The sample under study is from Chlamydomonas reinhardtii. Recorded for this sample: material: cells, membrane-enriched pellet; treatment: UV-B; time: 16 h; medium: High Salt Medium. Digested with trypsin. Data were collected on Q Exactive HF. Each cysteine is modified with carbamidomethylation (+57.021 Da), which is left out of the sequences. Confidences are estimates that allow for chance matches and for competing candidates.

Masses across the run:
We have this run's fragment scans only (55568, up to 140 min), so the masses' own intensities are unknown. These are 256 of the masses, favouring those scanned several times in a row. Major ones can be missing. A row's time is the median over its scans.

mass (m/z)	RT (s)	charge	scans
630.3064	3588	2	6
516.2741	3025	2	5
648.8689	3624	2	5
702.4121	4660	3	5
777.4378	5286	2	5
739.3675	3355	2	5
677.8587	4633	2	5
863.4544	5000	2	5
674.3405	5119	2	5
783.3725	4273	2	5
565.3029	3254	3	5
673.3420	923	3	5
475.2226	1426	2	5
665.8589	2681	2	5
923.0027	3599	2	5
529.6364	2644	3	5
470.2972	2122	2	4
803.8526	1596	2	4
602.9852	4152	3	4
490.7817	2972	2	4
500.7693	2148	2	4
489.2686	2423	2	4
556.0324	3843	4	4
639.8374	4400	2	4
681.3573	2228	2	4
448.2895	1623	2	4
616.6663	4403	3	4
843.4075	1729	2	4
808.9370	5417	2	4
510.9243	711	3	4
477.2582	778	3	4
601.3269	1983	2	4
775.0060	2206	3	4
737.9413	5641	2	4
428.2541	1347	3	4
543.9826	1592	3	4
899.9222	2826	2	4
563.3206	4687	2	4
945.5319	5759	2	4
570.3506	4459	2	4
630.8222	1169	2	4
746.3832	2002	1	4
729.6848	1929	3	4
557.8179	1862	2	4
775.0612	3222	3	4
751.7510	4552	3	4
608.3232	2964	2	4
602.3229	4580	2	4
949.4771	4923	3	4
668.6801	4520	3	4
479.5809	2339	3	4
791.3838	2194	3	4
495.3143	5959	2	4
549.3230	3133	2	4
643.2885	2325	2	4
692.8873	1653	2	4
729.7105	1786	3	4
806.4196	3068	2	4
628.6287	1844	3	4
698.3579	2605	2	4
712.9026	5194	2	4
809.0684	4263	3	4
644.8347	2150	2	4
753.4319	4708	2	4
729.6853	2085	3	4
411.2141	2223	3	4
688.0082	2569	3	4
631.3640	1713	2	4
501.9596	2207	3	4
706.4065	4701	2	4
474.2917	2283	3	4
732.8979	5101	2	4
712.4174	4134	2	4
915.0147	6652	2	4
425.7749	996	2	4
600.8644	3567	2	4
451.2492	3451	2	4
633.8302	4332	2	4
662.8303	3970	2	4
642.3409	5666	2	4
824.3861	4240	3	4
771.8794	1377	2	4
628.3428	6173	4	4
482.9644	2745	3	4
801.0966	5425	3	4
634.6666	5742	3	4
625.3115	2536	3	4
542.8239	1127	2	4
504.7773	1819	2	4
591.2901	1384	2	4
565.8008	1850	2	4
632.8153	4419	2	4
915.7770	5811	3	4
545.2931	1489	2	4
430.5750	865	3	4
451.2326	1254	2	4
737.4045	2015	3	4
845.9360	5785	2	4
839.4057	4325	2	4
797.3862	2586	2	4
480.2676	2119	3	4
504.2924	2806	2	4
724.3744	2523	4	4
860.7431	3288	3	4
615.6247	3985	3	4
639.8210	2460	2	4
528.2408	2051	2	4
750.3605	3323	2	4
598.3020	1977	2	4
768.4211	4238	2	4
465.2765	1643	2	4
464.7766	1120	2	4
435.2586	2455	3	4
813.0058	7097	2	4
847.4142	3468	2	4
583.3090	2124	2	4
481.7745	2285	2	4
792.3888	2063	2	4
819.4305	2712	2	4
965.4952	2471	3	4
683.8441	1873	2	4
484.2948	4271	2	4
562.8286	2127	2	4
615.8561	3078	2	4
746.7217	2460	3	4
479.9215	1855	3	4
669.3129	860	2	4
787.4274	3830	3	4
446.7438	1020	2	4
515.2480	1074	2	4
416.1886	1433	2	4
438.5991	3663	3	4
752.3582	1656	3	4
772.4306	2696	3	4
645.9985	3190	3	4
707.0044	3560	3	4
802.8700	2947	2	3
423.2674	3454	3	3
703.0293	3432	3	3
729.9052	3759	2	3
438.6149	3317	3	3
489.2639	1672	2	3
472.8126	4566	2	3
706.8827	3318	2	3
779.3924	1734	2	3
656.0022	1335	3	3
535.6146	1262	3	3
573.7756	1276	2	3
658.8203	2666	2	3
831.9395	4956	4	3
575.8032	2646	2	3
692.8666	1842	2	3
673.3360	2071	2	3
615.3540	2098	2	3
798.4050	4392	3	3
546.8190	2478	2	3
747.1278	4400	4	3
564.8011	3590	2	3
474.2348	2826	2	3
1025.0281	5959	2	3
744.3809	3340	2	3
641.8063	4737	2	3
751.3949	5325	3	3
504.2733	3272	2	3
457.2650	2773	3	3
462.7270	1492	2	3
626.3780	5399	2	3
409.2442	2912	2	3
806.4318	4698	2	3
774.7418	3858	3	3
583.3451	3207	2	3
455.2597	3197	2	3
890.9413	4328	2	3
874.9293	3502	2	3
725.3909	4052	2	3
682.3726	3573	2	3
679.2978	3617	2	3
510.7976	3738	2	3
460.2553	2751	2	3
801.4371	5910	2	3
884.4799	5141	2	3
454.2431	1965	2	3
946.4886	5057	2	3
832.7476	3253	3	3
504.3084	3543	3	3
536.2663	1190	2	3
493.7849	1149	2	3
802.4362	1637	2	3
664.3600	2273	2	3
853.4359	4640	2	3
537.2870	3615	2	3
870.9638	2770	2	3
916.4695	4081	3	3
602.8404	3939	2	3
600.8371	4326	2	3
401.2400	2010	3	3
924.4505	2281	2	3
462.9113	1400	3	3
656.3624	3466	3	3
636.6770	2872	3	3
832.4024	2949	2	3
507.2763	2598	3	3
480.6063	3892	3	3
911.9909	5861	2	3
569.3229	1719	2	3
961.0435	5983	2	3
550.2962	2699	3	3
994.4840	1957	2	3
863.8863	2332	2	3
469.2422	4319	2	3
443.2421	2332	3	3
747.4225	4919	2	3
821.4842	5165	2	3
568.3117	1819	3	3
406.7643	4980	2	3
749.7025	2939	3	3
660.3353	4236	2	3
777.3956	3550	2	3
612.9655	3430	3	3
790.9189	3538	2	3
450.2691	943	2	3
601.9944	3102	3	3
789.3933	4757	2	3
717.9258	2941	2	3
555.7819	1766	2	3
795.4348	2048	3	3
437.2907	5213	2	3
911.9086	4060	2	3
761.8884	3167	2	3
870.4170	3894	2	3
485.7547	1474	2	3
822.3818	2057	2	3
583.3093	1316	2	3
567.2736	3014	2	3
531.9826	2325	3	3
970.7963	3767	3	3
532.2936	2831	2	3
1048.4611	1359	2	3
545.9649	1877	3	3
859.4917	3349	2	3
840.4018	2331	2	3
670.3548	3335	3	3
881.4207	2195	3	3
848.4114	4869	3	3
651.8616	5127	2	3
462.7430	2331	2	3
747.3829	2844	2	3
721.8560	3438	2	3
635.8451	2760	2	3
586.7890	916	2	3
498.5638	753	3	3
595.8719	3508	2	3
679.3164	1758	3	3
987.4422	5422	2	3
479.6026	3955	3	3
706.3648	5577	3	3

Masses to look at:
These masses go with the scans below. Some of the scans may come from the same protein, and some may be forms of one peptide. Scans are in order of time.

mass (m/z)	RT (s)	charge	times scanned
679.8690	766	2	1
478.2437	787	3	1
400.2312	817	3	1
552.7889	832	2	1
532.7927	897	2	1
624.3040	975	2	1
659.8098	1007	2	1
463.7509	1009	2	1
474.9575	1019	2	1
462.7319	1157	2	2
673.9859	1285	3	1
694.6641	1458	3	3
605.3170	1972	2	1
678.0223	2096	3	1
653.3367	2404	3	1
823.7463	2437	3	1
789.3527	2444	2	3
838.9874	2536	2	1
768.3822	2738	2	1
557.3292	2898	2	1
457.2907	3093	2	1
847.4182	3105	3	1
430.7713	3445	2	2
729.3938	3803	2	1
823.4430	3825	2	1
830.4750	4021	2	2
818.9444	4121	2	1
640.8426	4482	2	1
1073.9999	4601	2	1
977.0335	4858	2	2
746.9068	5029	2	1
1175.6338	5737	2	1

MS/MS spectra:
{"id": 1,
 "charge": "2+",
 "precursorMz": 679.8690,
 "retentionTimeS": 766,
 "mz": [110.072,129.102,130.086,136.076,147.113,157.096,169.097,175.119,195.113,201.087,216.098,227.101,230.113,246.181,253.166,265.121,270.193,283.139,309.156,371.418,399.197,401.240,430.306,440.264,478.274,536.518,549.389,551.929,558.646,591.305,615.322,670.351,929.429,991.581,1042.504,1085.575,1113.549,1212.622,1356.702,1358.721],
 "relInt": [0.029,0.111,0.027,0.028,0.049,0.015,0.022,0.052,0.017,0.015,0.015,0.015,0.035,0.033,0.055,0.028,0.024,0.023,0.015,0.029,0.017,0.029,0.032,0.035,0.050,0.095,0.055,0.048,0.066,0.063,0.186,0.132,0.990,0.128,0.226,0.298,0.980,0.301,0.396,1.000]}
Candidate sequences: {"LRPSTDSGDLAVK": "99%"}
From: Translation initiation factor IF-3 (CHLRE_01g001550v5, A0A2K3E4Q0)
What each peak is: 129.102 = y1-H2O, 130.086 = y1-NH3, 147.113 = y1, 246.181 = y2, 253.166 = b2-NH3, 270.193 = b2, 399.197 = b8-NH3++, 430.306 = y4, 670.351 = b6, 929.429 = b9, 1042.504 = b10, 1113.549 = b11, 1212.622 = b12, 1358.721 = precursor

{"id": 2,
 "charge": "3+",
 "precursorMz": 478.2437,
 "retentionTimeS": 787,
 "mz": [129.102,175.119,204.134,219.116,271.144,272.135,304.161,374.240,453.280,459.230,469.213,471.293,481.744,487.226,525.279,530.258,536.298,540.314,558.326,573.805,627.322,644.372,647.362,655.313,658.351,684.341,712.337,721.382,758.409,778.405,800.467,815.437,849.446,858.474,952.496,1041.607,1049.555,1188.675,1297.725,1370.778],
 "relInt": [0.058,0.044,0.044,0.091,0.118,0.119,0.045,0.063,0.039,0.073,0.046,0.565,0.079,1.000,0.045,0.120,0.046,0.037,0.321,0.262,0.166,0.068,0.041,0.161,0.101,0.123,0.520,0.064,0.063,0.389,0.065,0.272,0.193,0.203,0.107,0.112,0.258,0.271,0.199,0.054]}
Candidate sequences: {"RN(+0.98)GTGPAGYSPGIGK": "98%"}
From: Chlorophyll a-b binding protein, chloroplastic (lhcb5, Q9FEK6)
What each peak is: 129.102 = y1-H2O, 204.134 = y2, 272.135 = b2, 374.240 = y4, 459.230 = a5, 469.213 = b5-H2O, 471.293 = y5, 487.226 = b5, 540.314 = y6-H2O, 558.326 = y6, 627.322 = a7, 655.313 = b7, 684.341 = a8, 712.337 = b8, 721.382 = y7, 778.405 = y8, 849.446 = y9

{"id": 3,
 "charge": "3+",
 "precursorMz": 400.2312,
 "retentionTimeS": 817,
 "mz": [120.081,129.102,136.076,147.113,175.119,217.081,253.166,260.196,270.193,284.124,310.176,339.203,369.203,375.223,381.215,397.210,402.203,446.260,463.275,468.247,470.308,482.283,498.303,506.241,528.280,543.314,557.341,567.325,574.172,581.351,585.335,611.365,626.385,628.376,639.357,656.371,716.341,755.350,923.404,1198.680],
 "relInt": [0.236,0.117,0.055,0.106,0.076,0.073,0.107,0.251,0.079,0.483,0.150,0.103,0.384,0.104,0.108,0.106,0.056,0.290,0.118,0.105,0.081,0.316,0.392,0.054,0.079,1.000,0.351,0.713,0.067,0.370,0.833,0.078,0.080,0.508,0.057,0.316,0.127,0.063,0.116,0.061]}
Candidate sequences: {"LRVESAPADLK": "99%"}
From: glutaredoxin-dependent peroxiredoxin (CHLRE_02g080900v5, A8I7V2)
What each peak is: 129.102 = y1-H2O, 147.113 = y1, 217.081 = internal-ES, 253.166 = b2-NH3, 260.196 = y2, 270.193 = b2, 284.124 = internal-PAD, 375.223 = y3, 397.210 = internal-PADL, 446.260 = y4, 470.308 = a4, 498.303 = b4, 543.314 = y5, 557.341 = a5, 567.325 = b5-H2O, 585.335 = b5, 628.376 = a6, 656.371 = b6, 1198.680 = precursor

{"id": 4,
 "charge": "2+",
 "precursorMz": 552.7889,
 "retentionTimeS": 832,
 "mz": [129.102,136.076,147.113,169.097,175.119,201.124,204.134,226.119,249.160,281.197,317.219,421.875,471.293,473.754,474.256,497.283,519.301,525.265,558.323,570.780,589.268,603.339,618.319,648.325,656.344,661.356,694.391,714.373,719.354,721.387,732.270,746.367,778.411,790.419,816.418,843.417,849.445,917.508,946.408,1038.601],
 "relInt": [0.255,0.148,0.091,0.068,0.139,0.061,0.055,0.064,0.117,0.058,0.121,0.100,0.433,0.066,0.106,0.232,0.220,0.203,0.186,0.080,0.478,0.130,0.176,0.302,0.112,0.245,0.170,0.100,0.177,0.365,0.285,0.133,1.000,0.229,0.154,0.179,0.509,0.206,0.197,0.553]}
Compared with scan 2, the neutral mass is about 328.15 Da lighter. Shared peaks include that scan's y2, y5, y6, y7, y8 and y9.
Candidate sequences: {"TGPAGYSPGIGK": "99%"}
From: Chlorophyll a-b binding protein, chloroplastic (lhcb5, Q9FEK6)
What each peak is: 129.102 = y1-H2O, 136.076 = imm Y, 147.113 = y1, 204.134 = y2, 226.119 = internal-GPA, 317.219 = y3, 471.293 = y5, 473.754 = y10++, 558.323 = y6, 721.387 = y7, 778.411 = y8, 849.445 = y9

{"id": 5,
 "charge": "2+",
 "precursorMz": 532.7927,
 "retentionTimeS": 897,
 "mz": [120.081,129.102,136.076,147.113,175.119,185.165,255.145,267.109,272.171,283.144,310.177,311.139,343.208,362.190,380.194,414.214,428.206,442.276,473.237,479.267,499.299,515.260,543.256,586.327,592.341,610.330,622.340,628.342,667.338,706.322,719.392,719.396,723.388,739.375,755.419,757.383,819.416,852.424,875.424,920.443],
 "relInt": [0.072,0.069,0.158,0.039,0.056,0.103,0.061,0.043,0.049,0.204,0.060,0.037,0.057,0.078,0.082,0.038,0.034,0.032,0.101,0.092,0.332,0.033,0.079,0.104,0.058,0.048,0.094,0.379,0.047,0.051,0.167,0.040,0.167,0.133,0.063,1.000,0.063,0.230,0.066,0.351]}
Candidate sequences: {"LVEHLYYK": "99%"}
From: Eukaryotic translation initiation factor 3 subunit C (CHLRE_04g217550v5, A0A2K3DTD5)
What each peak is: 129.102 = y1-H2O, 136.076 = imm Y, 147.113 = y1, 185.165 = a2, 310.177 = y2, 362.190 = y5++, 380.194 = internal-EHL, 414.214 = internal-HLY, 473.237 = y3, 479.267 = b4, 543.256 = internal-EHLY, 586.327 = y4, 592.341 = b5, 723.388 = y5, 755.419 = b6, 852.424 = y6

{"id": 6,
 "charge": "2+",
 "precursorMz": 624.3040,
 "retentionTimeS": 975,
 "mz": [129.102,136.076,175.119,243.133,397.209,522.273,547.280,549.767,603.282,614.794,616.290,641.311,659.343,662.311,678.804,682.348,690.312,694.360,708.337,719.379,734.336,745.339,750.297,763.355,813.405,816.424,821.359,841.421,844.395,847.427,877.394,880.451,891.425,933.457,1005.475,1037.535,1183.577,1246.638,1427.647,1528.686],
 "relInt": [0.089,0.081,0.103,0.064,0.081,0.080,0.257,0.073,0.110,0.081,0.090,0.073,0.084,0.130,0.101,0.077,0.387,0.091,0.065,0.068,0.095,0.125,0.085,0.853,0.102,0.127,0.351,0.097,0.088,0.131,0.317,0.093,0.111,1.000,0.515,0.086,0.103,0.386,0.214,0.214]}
Candidate sequences: {"LEALMSGGGQER": "80%"}
From: cysteine desulfurase (CHLRE_02g146250v5, A0A2K3E3W0), if the peptide is right
What each peak is: 175.119 = y1, 243.133 = b2, 603.282 = y6, 690.312 = y7, 821.359 = y8, 1005.475 = y10
Further peaks fit a co-eluting peptide: GMQGLTDADVSR, 2+, precursor 625.30. Ions: 547.280 = y5, 662.311 = y6, 763.355 = y7, 933.457 = y9

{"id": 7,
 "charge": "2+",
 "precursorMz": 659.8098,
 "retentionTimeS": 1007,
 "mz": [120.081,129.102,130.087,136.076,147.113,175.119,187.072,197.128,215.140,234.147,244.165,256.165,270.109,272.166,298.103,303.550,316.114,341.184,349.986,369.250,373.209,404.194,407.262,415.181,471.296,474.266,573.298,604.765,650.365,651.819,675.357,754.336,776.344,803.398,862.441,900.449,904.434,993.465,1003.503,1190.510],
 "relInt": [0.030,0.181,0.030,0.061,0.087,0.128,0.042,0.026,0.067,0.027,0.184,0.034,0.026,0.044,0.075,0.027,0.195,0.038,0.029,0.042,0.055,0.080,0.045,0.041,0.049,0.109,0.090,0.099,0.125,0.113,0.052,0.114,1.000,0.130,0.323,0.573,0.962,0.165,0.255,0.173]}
Candidate sequences: {"(+27.99)-TGEVKGEWCPK": "85%"}
From: Uncharacterized protein (CHLRE_02g093650v5, A8I9I9)
What each peak is: 129.102 = y1-H2O, 130.087 = y1-NH3, 147.113 = y1, 187.072 = b2, 244.165 = y2, 298.103 = b3-H2O, 316.114 = b3, 404.194 = y3, 415.181 = b4, 776.344 = y6, 904.434 = y7, 1003.503 = y8

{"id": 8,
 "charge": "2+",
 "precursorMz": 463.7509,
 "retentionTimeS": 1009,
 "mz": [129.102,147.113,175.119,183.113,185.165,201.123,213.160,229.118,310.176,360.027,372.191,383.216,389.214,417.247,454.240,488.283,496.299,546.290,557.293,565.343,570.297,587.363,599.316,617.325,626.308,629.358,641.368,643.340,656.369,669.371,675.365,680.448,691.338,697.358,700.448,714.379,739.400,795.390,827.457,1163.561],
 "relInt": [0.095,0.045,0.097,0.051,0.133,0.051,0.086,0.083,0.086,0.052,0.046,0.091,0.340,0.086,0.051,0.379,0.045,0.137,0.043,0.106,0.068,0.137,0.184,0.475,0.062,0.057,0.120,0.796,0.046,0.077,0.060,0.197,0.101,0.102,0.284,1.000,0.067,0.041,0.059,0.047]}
Candidate sequences: {"(-17.03)-QVVEVGGQK": "99%"}
From: Uncharacterized protein (CHLRE_02g093650v5, A8I9I9)
What each peak is: 129.102 = y1-H2O, 147.113 = y1, 183.113 = a2, 310.176 = b3, 372.191 = y4-NH3, 389.214 = y4, 488.283 = y5, 599.316 = y6-H2O, 617.325 = y6

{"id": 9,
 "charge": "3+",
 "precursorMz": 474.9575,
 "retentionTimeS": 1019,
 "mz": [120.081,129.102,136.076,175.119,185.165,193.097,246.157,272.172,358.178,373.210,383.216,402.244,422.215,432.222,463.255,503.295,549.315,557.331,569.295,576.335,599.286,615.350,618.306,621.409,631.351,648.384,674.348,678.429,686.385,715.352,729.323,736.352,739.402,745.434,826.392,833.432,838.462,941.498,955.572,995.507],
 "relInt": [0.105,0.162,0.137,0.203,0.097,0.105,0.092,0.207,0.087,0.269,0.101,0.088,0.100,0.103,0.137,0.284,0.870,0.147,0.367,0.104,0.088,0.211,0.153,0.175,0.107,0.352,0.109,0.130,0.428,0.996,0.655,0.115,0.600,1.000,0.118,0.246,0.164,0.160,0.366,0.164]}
Candidate sequences: {"GPGKKPLPVFQVR": "99%"}
From: Uncharacterized protein (CHLRE_02g093650v5, A8I9I9)
What each peak is: 120.081 = imm F, 175.119 = y1, 402.244 = y3, 549.315 = y4, 621.409 = internal-PGKKPL, 631.351 = y5-NH3, 648.384 = y5, 678.429 = b7, 745.434 = y6, 955.572 = y8

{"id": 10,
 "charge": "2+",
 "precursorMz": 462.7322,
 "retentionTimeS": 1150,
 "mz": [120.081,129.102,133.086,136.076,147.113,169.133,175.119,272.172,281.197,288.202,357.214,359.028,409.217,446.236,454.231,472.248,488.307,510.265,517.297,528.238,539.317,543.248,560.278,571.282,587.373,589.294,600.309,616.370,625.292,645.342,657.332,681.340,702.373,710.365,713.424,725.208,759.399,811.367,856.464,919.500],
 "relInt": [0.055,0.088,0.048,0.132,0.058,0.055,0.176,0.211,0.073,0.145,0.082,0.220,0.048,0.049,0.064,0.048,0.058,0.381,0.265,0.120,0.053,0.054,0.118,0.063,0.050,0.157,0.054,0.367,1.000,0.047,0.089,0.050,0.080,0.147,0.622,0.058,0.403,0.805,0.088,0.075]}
Candidate sequences: {"IWDTYAR": "99%"}
From: Eukaryotic translation initiation factor 3 subunit C (CHLRE_04g217550v5, A0A2K3DTD5)
What each peak is: 136.076 = imm Y, 175.119 = y1, 272.172 = a2, 409.217 = y3, 510.265 = y4, 625.292 = y5, 811.367 = y6

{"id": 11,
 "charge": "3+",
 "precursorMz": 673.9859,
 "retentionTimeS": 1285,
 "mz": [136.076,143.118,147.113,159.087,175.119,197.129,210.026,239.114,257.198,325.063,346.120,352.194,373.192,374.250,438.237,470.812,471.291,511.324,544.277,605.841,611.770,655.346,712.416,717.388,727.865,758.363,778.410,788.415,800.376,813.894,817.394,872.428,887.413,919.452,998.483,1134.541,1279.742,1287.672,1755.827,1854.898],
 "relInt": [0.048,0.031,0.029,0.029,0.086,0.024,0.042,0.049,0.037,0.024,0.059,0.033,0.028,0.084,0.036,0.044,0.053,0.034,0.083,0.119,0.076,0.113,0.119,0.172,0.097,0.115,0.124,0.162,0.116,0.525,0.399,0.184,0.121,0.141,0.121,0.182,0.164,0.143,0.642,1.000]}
Candidate sequences: {"THLYGWESEEAVEDARK": "90%"}
From: cysteine desulfurase (CHLRE_02g146250v5, A0A2K3E3W0)
What each peak is: 136.076 = imm Y, 147.113 = y1, 239.114 = b2, 352.194 = b3, 374.250 = y3, 717.388 = y6, 758.363 = b6, 887.413 = b7

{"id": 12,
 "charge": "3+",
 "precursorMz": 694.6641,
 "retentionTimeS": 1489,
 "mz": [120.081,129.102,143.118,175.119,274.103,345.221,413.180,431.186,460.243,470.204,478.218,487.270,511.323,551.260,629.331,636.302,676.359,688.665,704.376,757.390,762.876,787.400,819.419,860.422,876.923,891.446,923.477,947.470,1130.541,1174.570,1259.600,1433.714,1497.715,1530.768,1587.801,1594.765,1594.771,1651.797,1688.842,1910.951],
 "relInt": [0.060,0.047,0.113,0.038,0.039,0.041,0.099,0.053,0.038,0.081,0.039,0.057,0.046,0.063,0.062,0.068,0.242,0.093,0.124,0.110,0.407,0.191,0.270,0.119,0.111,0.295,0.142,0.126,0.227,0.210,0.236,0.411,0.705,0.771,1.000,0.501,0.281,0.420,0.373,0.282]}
Candidate sequences: {"(-17.03)-QAFTGPPENVRDHVM(+15.99)AASR": "90%"}
From: Eukaryotic translation initiation factor 3 subunit C (CHLRE_04g217550v5, A0A2K3DTD5)
What each peak is: 120.081 = imm F, 175.119 = y1, 413.180 = b4-H2O, 431.186 = b4, 470.204 = b5-H2O, 551.260 = y5, 688.665 = precursor-H2O+++, 787.400 = y7, 876.923 = y16++, 1433.714 = y13-CH4SO, 1497.715 = y13, 1530.768 = y14-CH4SO, 1587.801 = y15-CH4SO, 1594.771 = y14, 1651.797 = y15, 1688.842 = y16-CH4SO

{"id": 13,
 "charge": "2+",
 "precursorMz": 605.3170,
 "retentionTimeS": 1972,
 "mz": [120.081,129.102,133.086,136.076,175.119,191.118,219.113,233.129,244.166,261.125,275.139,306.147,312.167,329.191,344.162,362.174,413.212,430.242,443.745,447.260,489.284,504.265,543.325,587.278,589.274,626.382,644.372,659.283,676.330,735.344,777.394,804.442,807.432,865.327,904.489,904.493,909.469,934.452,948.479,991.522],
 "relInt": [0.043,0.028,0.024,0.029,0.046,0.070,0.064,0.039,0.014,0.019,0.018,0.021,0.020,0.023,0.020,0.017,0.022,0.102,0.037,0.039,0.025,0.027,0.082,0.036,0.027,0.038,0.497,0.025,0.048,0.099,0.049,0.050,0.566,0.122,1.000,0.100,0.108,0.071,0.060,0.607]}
Candidate sequences: {"AFSPYTITGPR": "99%"}
From: Translocon Sec61/SecY plug domain-containing protein (CHLRE_03g171350v5, A8IEL6)
What each peak is: 120.081 = imm F, 136.076 = imm Y, 175.119 = y1, 191.118 = a2, 219.113 = b2, 233.129 = internal-PY-CO, 261.125 = internal-PY, 306.147 = b3, 312.167 = y3-NH3, 329.191 = y3, 344.162 = internal-PYT-H2O, 362.174 = internal-PYT, 413.212 = y4-NH3, 430.242 = y4, 443.745 = y8-H2O++, 543.325 = y5, 644.372 = y6, 807.432 = y7, 904.489 = y8, 991.522 = y9

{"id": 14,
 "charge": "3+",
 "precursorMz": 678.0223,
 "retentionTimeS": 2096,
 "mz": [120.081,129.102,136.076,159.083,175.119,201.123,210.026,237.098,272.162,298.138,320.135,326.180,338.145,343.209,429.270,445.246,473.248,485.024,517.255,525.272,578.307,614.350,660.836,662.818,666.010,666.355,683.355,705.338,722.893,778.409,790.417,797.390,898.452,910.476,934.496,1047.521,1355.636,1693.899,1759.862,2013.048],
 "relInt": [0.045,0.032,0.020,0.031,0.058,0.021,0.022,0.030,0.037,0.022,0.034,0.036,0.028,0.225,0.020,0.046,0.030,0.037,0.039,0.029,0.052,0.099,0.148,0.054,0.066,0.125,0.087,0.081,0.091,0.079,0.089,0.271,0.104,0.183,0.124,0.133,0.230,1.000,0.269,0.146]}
Candidate sequences: {"TGITSQLQGVHLNGPADPAR": "90%"}
From: cysteine desulfurase (CHLRE_02g146250v5, A0A2K3E3W0)
What each peak is: 175.119 = y1, 272.162 = b3, 326.180 = y3-NH3, 343.209 = y3, 666.355 = y13++, 683.355 = y7, 722.893 = y14++, 778.409 = y15-NH3++, 797.390 = y8, 910.476 = y9, 1047.521 = y10

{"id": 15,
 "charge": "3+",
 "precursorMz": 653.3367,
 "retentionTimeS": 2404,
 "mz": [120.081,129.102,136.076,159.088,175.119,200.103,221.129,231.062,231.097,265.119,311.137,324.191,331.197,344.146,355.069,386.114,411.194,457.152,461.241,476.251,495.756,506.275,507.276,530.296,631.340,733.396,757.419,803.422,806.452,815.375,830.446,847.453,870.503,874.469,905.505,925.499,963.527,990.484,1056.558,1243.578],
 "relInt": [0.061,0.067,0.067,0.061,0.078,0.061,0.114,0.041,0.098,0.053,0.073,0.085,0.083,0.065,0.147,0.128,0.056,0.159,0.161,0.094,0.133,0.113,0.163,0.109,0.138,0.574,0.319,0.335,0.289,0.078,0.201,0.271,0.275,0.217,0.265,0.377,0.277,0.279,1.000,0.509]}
Candidate sequences: {"GAAASAVGQATAQATAAVDQAK": "60%"}
From: ADP-ribosylglycohydrolase (CHLRE_11g477950v5, A0A2K3D8I0), if the peptide is right
What each peak is: 129.102 = y1-H2O, 200.103 = b3, 411.194 = b6-H2O, 461.241 = y4, 631.340 = y6, 803.422 = y8, 874.469 = y9

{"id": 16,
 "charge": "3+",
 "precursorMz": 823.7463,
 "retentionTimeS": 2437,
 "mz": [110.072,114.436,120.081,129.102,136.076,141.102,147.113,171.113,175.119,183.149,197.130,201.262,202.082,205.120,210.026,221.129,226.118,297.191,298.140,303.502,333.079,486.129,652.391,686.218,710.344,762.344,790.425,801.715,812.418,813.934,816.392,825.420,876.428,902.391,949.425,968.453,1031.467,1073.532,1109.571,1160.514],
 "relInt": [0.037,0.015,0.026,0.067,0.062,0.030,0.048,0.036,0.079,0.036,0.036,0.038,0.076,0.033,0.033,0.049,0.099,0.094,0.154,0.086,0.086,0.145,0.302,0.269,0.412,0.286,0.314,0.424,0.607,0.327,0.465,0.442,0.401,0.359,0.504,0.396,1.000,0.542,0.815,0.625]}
Candidate sequences: {"AGPVPDGHLNSDLSPTVCHIGLGR": "85%"}
From: glutaredoxin-dependent peroxiredoxin (CHLRE_02g080900v5, A8I7V2)
What each peak is: 110.072 = imm H, 175.119 = y1, 226.118 = b3, 652.391 = y6, 812.418 = y7, 1109.571 = y10, 1160.514 = b12

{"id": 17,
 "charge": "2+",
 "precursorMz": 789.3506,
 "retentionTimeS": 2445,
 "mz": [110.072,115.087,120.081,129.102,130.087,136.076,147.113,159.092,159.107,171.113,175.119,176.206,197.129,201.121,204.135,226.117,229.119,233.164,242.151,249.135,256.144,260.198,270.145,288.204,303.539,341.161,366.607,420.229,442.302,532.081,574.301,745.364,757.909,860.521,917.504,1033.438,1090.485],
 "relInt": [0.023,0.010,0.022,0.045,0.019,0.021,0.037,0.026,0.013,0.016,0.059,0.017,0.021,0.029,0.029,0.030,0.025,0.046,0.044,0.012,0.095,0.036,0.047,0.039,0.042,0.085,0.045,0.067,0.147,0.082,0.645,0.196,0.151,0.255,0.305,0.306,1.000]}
Candidate sequences: {"FGPWGAGCGNPGCLK": "99%"}
From: ADP-ribosylglycohydrolase (CHLRE_11g477950v5, A0A2K3D8I0)
What each peak is: 120.081 = imm F, 129.102 = y1-H2O, 130.087 = y1-NH3, 147.113 = y1, 159.092 = imm W, 260.198 = y2, 341.161 = internal-GPW, 420.229 = y3, 574.301 = y5, 745.364 = y7, 1033.438 = y10, 1090.485 = y11

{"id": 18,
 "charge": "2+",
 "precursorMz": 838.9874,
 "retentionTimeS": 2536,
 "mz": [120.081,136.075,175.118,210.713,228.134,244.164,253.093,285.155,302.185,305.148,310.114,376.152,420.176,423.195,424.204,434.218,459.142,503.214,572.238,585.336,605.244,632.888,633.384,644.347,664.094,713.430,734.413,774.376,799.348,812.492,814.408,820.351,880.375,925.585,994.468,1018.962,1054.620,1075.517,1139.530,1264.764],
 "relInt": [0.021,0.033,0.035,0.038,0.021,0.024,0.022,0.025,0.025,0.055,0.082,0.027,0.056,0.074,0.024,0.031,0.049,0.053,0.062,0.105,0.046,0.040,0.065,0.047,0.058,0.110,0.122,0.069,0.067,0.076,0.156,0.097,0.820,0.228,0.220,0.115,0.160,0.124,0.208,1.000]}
Candidate sequences: {"LNGQPLELVKPEALR": "99%"}
From: Small ribosomal subunit protein uS9c (CHLRE_13g573351v5, A8HSU7)
What each peak is: 175.118 = y1, 228.134 = b2, 285.155 = b3, 585.336 = y5, 632.888 = y11++, 713.430 = y6, 812.492 = y7, 925.585 = y8, 1054.620 = y9, 1264.764 = y11

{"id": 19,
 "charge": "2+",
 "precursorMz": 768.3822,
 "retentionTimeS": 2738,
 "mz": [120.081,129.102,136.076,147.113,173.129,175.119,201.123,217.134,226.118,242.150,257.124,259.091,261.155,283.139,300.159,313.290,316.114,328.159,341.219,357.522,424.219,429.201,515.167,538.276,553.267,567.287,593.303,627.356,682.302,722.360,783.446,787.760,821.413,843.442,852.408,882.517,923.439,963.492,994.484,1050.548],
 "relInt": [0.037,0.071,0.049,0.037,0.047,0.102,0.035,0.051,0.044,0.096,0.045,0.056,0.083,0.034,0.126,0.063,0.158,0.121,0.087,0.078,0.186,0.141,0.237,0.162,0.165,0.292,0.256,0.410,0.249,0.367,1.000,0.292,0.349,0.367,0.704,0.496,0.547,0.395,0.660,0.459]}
Candidate sequences: {"IGEELAAGIEEYGGK": "99%"}
From: prolycopene isomerase (CHLRE_16g651923v5, A0A2K3CSZ6)
What each peak is: 129.102 = y1-H2O, 136.076 = imm Y, 147.113 = y1, 242.150 = internal-AGI, 261.155 = y3, 300.159 = b3, 316.114 = internal-GEE, 424.219 = y4, 429.201 = b4, 553.267 = y5, 682.302 = y6, 852.408 = y8, 923.439 = y9, 994.484 = y10

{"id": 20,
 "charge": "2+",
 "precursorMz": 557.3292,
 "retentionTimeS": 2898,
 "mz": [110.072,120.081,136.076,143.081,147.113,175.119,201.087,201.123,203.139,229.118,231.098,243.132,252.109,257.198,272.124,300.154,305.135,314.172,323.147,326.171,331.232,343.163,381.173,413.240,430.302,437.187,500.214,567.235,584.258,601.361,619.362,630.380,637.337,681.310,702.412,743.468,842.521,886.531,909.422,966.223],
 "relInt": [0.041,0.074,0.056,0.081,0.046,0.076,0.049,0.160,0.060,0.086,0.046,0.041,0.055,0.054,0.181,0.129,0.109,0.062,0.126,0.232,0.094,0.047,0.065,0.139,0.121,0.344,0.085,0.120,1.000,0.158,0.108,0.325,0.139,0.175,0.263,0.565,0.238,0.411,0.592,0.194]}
Candidate sequences: {"AAEVLAEVLAK": "99%"}
From: ADP-ribosylglycohydrolase (CHLRE_11g477950v5, A0A2K3D8I0)
What each peak is: 143.081 = b2, 147.113 = y1, 201.123 = y2-NH3, 272.124 = b3, 300.154 = internal-AEV, 314.172 = internal-LAE, 331.232 = y3, 413.240 = internal-AEVL, 430.302 = y4, 630.380 = y6, 743.468 = y7

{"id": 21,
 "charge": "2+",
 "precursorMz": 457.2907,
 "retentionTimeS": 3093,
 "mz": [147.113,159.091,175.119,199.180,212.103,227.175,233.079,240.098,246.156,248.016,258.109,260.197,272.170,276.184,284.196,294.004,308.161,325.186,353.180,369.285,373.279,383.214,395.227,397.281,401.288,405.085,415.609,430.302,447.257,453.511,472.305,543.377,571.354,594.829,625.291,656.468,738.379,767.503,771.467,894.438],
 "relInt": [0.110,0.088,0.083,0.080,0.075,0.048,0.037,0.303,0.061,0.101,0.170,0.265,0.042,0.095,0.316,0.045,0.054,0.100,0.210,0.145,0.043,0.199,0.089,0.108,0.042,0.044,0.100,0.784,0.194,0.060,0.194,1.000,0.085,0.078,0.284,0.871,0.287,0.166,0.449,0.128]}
Candidate sequences: {"EQLLGLLK": "99%"}
From: Eukaryotic translation initiation factor 3 subunit C (CHLRE_04g217550v5, A0A2K3DTD5)
What each peak is: 147.113 = y1, 199.180 = internal-LL-CO, 227.175 = internal-LL, 240.098 = b2-H2O, 258.109 = b2, 260.197 = y2, 284.196 = internal-LLG, 353.180 = b3-H2O, 373.279 = y3, 397.281 = internal-LLGL, 430.302 = y4, 543.377 = y5, 656.468 = y6, 767.503 = y7-NH3

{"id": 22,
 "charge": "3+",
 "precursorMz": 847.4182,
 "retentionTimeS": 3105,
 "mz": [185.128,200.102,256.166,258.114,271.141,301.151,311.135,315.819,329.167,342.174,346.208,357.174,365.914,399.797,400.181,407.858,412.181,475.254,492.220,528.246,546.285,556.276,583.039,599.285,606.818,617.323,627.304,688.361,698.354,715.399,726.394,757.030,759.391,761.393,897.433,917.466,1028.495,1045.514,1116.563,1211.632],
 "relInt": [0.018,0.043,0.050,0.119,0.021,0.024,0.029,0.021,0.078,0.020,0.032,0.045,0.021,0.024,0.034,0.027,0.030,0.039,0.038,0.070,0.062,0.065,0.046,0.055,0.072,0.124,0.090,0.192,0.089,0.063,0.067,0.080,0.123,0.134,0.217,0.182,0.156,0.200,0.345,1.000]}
Candidate sequences: {"AGEVQAAAAGAAEQAQAQASAAAAEAQK": "99%"}
From: ADP-ribosylglycohydrolase (CHLRE_11g477950v5, A0A2K3D8I0)
What each peak is: 200.102 = internal-QA, 271.141 = internal-QAA, 301.151 = internal-ASAA, 342.174 = internal-QAAA, 346.208 = y3, 357.174 = b4, 400.181 = internal-AAEQ, 475.254 = y4, 546.285 = y5, 556.276 = b6, 617.323 = y6, 627.304 = b7, 688.361 = y7, 698.354 = b8, 759.391 = y8, 897.433 = b11, 917.466 = y10, 1028.495 = y23++, 1045.514 = y11, 1116.563 = y12

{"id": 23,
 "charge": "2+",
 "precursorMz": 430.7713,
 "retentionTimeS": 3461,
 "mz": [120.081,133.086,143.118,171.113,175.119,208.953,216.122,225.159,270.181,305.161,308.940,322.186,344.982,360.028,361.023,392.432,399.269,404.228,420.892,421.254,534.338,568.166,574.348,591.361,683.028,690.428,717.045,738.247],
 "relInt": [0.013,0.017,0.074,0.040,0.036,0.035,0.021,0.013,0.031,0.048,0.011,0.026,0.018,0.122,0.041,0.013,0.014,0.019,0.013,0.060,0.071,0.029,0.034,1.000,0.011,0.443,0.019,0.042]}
Candidate sequences: {"GLVGLVFR": "99%"}
From: Eukaryotic translation initiation factor 3 subunit C (CHLRE_04g217550v5, A0A2K3DTD5)
What each peak is: 120.081 = imm F, 143.118 = a2, 171.113 = b2, 175.119 = y1, 270.181 = b3, 305.161 = y2-NH3, 322.186 = y2, 404.228 = y3-NH3, 421.254 = y3, 534.338 = y4, 591.361 = y5, 690.428 = y6

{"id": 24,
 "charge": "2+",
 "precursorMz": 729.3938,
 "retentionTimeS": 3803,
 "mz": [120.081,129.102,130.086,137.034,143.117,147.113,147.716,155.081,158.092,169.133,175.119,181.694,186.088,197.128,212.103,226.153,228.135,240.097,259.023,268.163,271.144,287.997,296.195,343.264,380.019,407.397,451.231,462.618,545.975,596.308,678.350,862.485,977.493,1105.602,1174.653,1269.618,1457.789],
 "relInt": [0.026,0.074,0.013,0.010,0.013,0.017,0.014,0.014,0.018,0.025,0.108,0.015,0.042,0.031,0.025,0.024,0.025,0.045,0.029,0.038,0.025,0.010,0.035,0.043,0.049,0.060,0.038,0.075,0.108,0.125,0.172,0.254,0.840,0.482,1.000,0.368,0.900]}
Candidate sequences: {"(-17.03)-QQIKDALLQFDR": "99%"}
From: Small ribosomal subunit protein uS9c (CHLRE_13g573351v5, A8HSU7)
What each peak is: 120.081 = imm F, 158.092 = y1-NH3, 175.119 = y1, 212.103 = a2, 240.097 = b2, 596.308 = b5, 678.350 = y5, 862.485 = y7, 977.493 = y8, 1105.602 = y9

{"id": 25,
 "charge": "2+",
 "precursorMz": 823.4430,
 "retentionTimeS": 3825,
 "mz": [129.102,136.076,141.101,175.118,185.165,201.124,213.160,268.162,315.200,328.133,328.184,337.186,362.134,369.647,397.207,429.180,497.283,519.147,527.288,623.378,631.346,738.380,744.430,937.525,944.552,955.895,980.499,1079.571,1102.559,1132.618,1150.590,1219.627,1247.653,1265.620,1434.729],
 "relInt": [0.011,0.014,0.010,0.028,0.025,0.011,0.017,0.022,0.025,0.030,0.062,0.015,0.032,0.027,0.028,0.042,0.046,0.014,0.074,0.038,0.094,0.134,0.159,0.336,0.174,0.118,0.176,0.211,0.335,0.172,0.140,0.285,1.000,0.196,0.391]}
Candidate sequences: {"VLDAPAVEITYGLER": "99%"}
From: glycine--tRNA ligase (CHLRE_10g433000v5, A0A2K3D9Z9)
What each peak is: 136.076 = imm Y, 175.118 = y1, 185.165 = a2, 213.160 = b2, 268.162 = internal-PAV, 328.184 = b3, 397.207 = internal-LDAP, 738.380 = y6, 980.499 = y8, 1079.571 = y9, 1132.618 = y10-H2O, 1150.590 = y10, 1247.653 = y11

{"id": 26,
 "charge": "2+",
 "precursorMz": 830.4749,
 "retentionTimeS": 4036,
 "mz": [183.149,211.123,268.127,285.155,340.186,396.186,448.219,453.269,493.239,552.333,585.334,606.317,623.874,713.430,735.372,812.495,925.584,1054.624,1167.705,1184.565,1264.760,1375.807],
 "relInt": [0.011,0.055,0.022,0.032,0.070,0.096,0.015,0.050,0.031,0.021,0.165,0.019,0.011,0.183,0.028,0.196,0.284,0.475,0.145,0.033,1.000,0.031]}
Compared with scan 18, this peptide measures about 17.02 Da lighter. Shared peaks include that scan's b3, y5, y6, y7, y8, y9 and y11.
Candidate sequences: {"LNGQ(-17.03)PLELVKPEALR": "60%", "LN(-17.03)GQPLELVKPEALR": "15%"}
Same sequence; the site is what is uncertain.
From: Small ribosomal subunit protein uS9c (CHLRE_13g573351v5, A8HSU7), if the peptide is right
What each peak is under the best match: 268.127 = b3-NH3, 285.155 = b3, 340.186 = internal-PLE, 396.186 = b4, 453.269 = internal-PLEL, 493.239 = b5, 585.334 = y5, 606.317 = b6, 623.874 = y11-H2O++, 713.430 = y6, 735.372 = b7, 812.495 = y7, 925.584 = y8, 1054.624 = y9, 1167.705 = y10, 1264.760 = y11, 1375.807 = y12

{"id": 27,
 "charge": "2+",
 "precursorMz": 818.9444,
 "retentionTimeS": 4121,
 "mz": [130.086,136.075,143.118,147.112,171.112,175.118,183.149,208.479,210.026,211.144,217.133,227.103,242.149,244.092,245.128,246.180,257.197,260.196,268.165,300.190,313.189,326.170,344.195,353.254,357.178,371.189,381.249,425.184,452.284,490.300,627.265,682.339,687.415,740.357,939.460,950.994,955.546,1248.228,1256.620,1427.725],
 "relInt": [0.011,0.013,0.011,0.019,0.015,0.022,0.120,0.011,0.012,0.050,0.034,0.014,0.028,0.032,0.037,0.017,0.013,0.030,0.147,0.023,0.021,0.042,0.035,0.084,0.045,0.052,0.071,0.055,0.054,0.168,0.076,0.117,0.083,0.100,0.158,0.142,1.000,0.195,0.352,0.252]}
Candidate sequences: {"PLGLADDPEVLQELK": "99%"}
From: Chlorophyll a-b binding protein, chloroplastic (lhcb5, Q9FEK6)
What each peak is: 130.086 = y1-NH3, 143.118 = internal-LG-CO, 147.112 = y1, 171.112 = internal-LG, 183.149 = a2, 211.144 = b2, 227.103 = internal-PE, 242.149 = internal-LQ, 260.196 = y2, 268.165 = b3, 326.170 = internal-PEV, 353.254 = a4, 357.178 = internal-GLAD, 371.189 = internal-LQE, 381.249 = b4, 452.284 = b5, 682.339 = b7, 955.546 = y8, 1256.620 = y11

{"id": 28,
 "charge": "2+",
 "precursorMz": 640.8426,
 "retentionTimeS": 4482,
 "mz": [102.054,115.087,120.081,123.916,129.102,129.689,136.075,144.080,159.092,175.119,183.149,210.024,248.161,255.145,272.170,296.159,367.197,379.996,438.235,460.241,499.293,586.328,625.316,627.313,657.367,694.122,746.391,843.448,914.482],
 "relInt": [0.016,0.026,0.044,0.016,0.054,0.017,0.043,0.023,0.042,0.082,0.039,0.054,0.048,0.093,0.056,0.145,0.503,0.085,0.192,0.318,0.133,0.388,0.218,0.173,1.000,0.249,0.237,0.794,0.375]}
Candidate sequences: {"(-17.03)-QALAAWASGGLPR": "99%"}
From: Enoyl reductase (ER) domain-containing protein (CHLRE_16g677950v5, A0A2K3CV96)
What each peak is: 159.092 = imm W, 175.119 = y1, 255.145 = y2-NH3, 272.170 = y2, 296.159 = b3, 367.197 = b4, 438.235 = b5, 499.293 = y5, 586.328 = y6, 657.367 = y7, 843.448 = y8, 914.482 = y9

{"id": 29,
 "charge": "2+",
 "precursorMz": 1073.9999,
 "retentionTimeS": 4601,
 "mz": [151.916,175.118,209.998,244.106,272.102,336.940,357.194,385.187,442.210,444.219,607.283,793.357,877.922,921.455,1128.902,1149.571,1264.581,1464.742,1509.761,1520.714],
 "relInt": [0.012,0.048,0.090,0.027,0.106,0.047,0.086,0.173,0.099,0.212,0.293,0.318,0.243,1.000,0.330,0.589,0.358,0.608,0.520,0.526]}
Candidate sequences: {"(+27.99)-GWLGGQGGAADLDKWYGPDR": "85%"}
From: Chlorophyll a-b binding protein, chloroplastic (lhcb5, Q9FEK6)
What each peak is: 175.118 = y1, 244.106 = a2, 272.102 = b2, 357.194 = a3, 385.187 = b3, 442.210 = b4, 444.219 = y4, 607.283 = y5, 793.357 = y6, 921.455 = y7, 1149.571 = y9, 1264.581 = y10, 1520.714 = y14

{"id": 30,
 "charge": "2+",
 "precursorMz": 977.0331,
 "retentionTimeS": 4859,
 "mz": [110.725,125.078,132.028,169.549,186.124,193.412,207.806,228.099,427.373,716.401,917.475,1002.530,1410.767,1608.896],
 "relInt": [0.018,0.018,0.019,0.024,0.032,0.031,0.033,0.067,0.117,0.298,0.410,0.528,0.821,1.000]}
Candidate sequences: {"SGTVPTPLVVGLGAACAVAGR": "60%"}
From: cysteine desulfurase (CHLRE_02g146250v5, A0A2K3E3W0), if the peptide is right
What each peak is: 228.099 = b3-H2O, 1002.530 = y11, 1410.767 = y15, 1608.896 = y17

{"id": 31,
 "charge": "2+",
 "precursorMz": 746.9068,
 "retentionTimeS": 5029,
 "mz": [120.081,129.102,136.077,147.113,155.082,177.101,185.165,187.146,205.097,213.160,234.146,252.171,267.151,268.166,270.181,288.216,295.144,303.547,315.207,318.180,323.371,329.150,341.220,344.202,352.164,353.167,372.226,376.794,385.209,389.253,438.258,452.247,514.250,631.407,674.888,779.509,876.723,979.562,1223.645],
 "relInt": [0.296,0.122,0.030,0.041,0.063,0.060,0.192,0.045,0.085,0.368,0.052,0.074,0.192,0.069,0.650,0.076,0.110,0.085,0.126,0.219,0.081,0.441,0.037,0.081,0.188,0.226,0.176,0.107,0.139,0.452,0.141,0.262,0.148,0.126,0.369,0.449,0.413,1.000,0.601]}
Candidate sequences: {"(+27.99)-LKDEPVFLAFASK": "70%", "LK(+27.99)DEPVFLAFASK": "10%"}
Same sequence; the site is what is uncertain.
From: Eukaryotic translation initiation factor 3 subunit C (CHLRE_04g217550v5, A0A2K3DTD5)
What each peak is under the best match: 120.081 = imm F, 129.102 = y1-H2O, 147.113 = y1, 234.146 = y2, 252.171 = b2-H2O, 270.181 = b2, 385.209 = b3, 452.247 = y4, 514.250 = b4, 979.562 = y9, 1223.645 = y11

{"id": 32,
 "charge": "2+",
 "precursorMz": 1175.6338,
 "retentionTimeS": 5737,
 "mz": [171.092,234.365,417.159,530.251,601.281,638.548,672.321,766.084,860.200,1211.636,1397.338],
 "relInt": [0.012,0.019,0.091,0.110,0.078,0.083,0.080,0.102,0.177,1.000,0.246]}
Candidate sequences: {"(+27.99)-WAMLAAAGILIPEGLQANGANIK": "40%"}
From: Chlorophyll a-b binding protein, chloroplastic (lhcb5, Q9FEK6), if the peptide is right
What each peak is: 417.159 = b3, 530.251 = b4, 601.281 = b5, 672.321 = b6, 1211.636 = y12

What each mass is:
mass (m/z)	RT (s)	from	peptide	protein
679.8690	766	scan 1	LRPSTDSGDLAVK	Translation initiation factor IF-3 (A0A2K3E4Q0)
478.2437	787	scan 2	RN(+0.98)GTGPAGYSPGIGK	lhcb5
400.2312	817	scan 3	LRVESAPADLK	glutaredoxin-dependent peroxiredoxin (A8I7V2)
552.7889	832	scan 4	TGPAGYSPGIGK	lhcb5
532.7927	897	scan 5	LVEHLYYK	Eukaryotic translation initiation factor 3 subunit C (A0A2K3DTD5)
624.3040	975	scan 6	LEALMSGGGQER (uncertain)	cysteine desulfurase (A0A2K3E3W0), if the peptide is right
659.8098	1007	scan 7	(+27.99)-TGEVKGEWCPK	Uncharacterized protein (A8I9I9)
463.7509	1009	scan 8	(-17.03)-QVVEVGGQK	Uncharacterized protein (A8I9I9)
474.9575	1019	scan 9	GPGKKPLPVFQVR	Uncharacterized protein (A8I9I9)
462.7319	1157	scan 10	IWDTYAR	Eukaryotic translation initiation factor 3 subunit C (A0A2K3DTD5)
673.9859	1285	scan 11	THLYGWESEEAVEDARK	cysteine desulfurase (A0A2K3E3W0)
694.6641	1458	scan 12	(-17.03)-QAFTGPPENVRDHVM(+15.99)AASR	Eukaryotic translation initiation factor 3 subunit C (A0A2K3DTD5)
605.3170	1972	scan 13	AFSPYTITGPR	Translocon Sec61/SecY plug domain-containing protein (A8IEL6)
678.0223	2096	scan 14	TGITSQLQGVHLNGPADPAR	cysteine desulfurase (A0A2K3E3W0)
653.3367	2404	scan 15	GAAASAVGQATAQATAAVDQAK (uncertain)	ADP-ribosylglycohydrolase (A0A2K3D8I0), if the peptide is right
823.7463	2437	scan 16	AGPVPDGHLNSDLSPTVCHIGLGR	glutaredoxin-dependent peroxiredoxin (A8I7V2)
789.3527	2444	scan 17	FGPWGAGCGNPGCLK	ADP-ribosylglycohydrolase (A0A2K3D8I0)
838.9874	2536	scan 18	LNGQPLELVKPEALR	Small ribosomal subunit protein uS9c (A8HSU7)
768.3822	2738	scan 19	IGEELAAGIEEYGGK	prolycopene isomerase (A0A2K3CSZ6)
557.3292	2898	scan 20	AAEVLAEVLAK	ADP-ribosylglycohydrolase (A0A2K3D8I0)
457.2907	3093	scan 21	EQLLGLLK	Eukaryotic translation initiation factor 3 subunit C (A0A2K3DTD5)
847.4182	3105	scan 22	AGEVQAAAAGAAEQAQAQASAAAAEAQK	ADP-ribosylglycohydrolase (A0A2K3D8I0)
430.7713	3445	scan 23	GLVGLVFR	Eukaryotic translation initiation factor 3 subunit C (A0A2K3DTD5)
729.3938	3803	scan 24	(-17.03)-QQIKDALLQFDR	Small ribosomal subunit protein uS9c (A8HSU7)
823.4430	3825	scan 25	VLDAPAVEITYGLER	glycine--tRNA ligase (A0A2K3D9Z9)
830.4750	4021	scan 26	LNGQ(-17.03)PLELVKPEALR (uncertain)	Small ribosomal subunit protein uS9c (A8HSU7), if the peptide is right
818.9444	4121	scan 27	PLGLADDPEVLQELK	lhcb5
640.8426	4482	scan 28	(-17.03)-QALAAWASGGLPR	Enoyl reductase (ER) domain-containing protein (A0A2K3CV96)
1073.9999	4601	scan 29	(+27.99)-GWLGGQGGAADLDKWYGPDR	lhcb5
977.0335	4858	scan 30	SGTVPTPLVVGLGAACAVAGR (uncertain)	cysteine desulfurase (A0A2K3E3W0), if the peptide is right
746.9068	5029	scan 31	(+27.99)-LKDEPVFLAFASK (site uncertain)	Eukaryotic translation initiation factor 3 subunit C (A0A2K3DTD5)
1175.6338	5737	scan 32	(+27.99)-WAMLAAAGILIPEGLQANGANIK (only a guess)	lhcb5, if the peptide is right

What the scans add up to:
- Scans 2, 4, 27 and 29: 4 peptides of Chlorophyll a-b binding protein, chloroplastic (lhcb5, Q9FEK6). These scans cover residues 38-57, 184-198 and 218-232 of its 289 residues. Scan 32 may belong here too.
- Scans 3 and 16: 2 peptides of glutaredoxin-dependent peroxiredoxin (CHLRE_02g080900v5, A8I7V2). These scans cover residues 40-63 and 196-206 of its 226 residues.
- Scans 5, 10, 12, 21, 23 and 31: 6 peptides of Eukaryotic translation initiation factor 3 subunit C (CHLRE_04g217550v5, A0A2K3DTD5). These scans cover residues 390-402, 423-430, 500-507, 666-691 and 718-725 of its 1198 residues.
- Scans 7, 8 and 9: 3 peptides of Uncharacterized protein (CHLRE_02g093650v5, A8I9I9). These scans cover residues 41-49, 102-112 and 122-134 of its 145 residues.
- Scans 11 and 14: 2 peptides of cysteine desulfurase (CHLRE_02g146250v5, A0A2K3E3W0). These scans cover residues 97-113 and 336-355 of its 464 residues. Scans 6 and 30 may belong here too.
- Scans 17, 20 and 22: 3 peptides of ADP-ribosylglycohydrolase (CHLRE_11g477950v5, A0A2K3D8I0). These scans cover residues 222-232, 250-264 and 616-643 of its 1011 residues. Scan 15 may belong here too.
- Scans 18 and 24: 2 peptides of Small ribosomal subunit protein uS9c (CHLRE_13g573351v5, A8HSU7). These scans cover residues 30-44 and 102-113 of its 142 residues. Scan 26 may belong here too.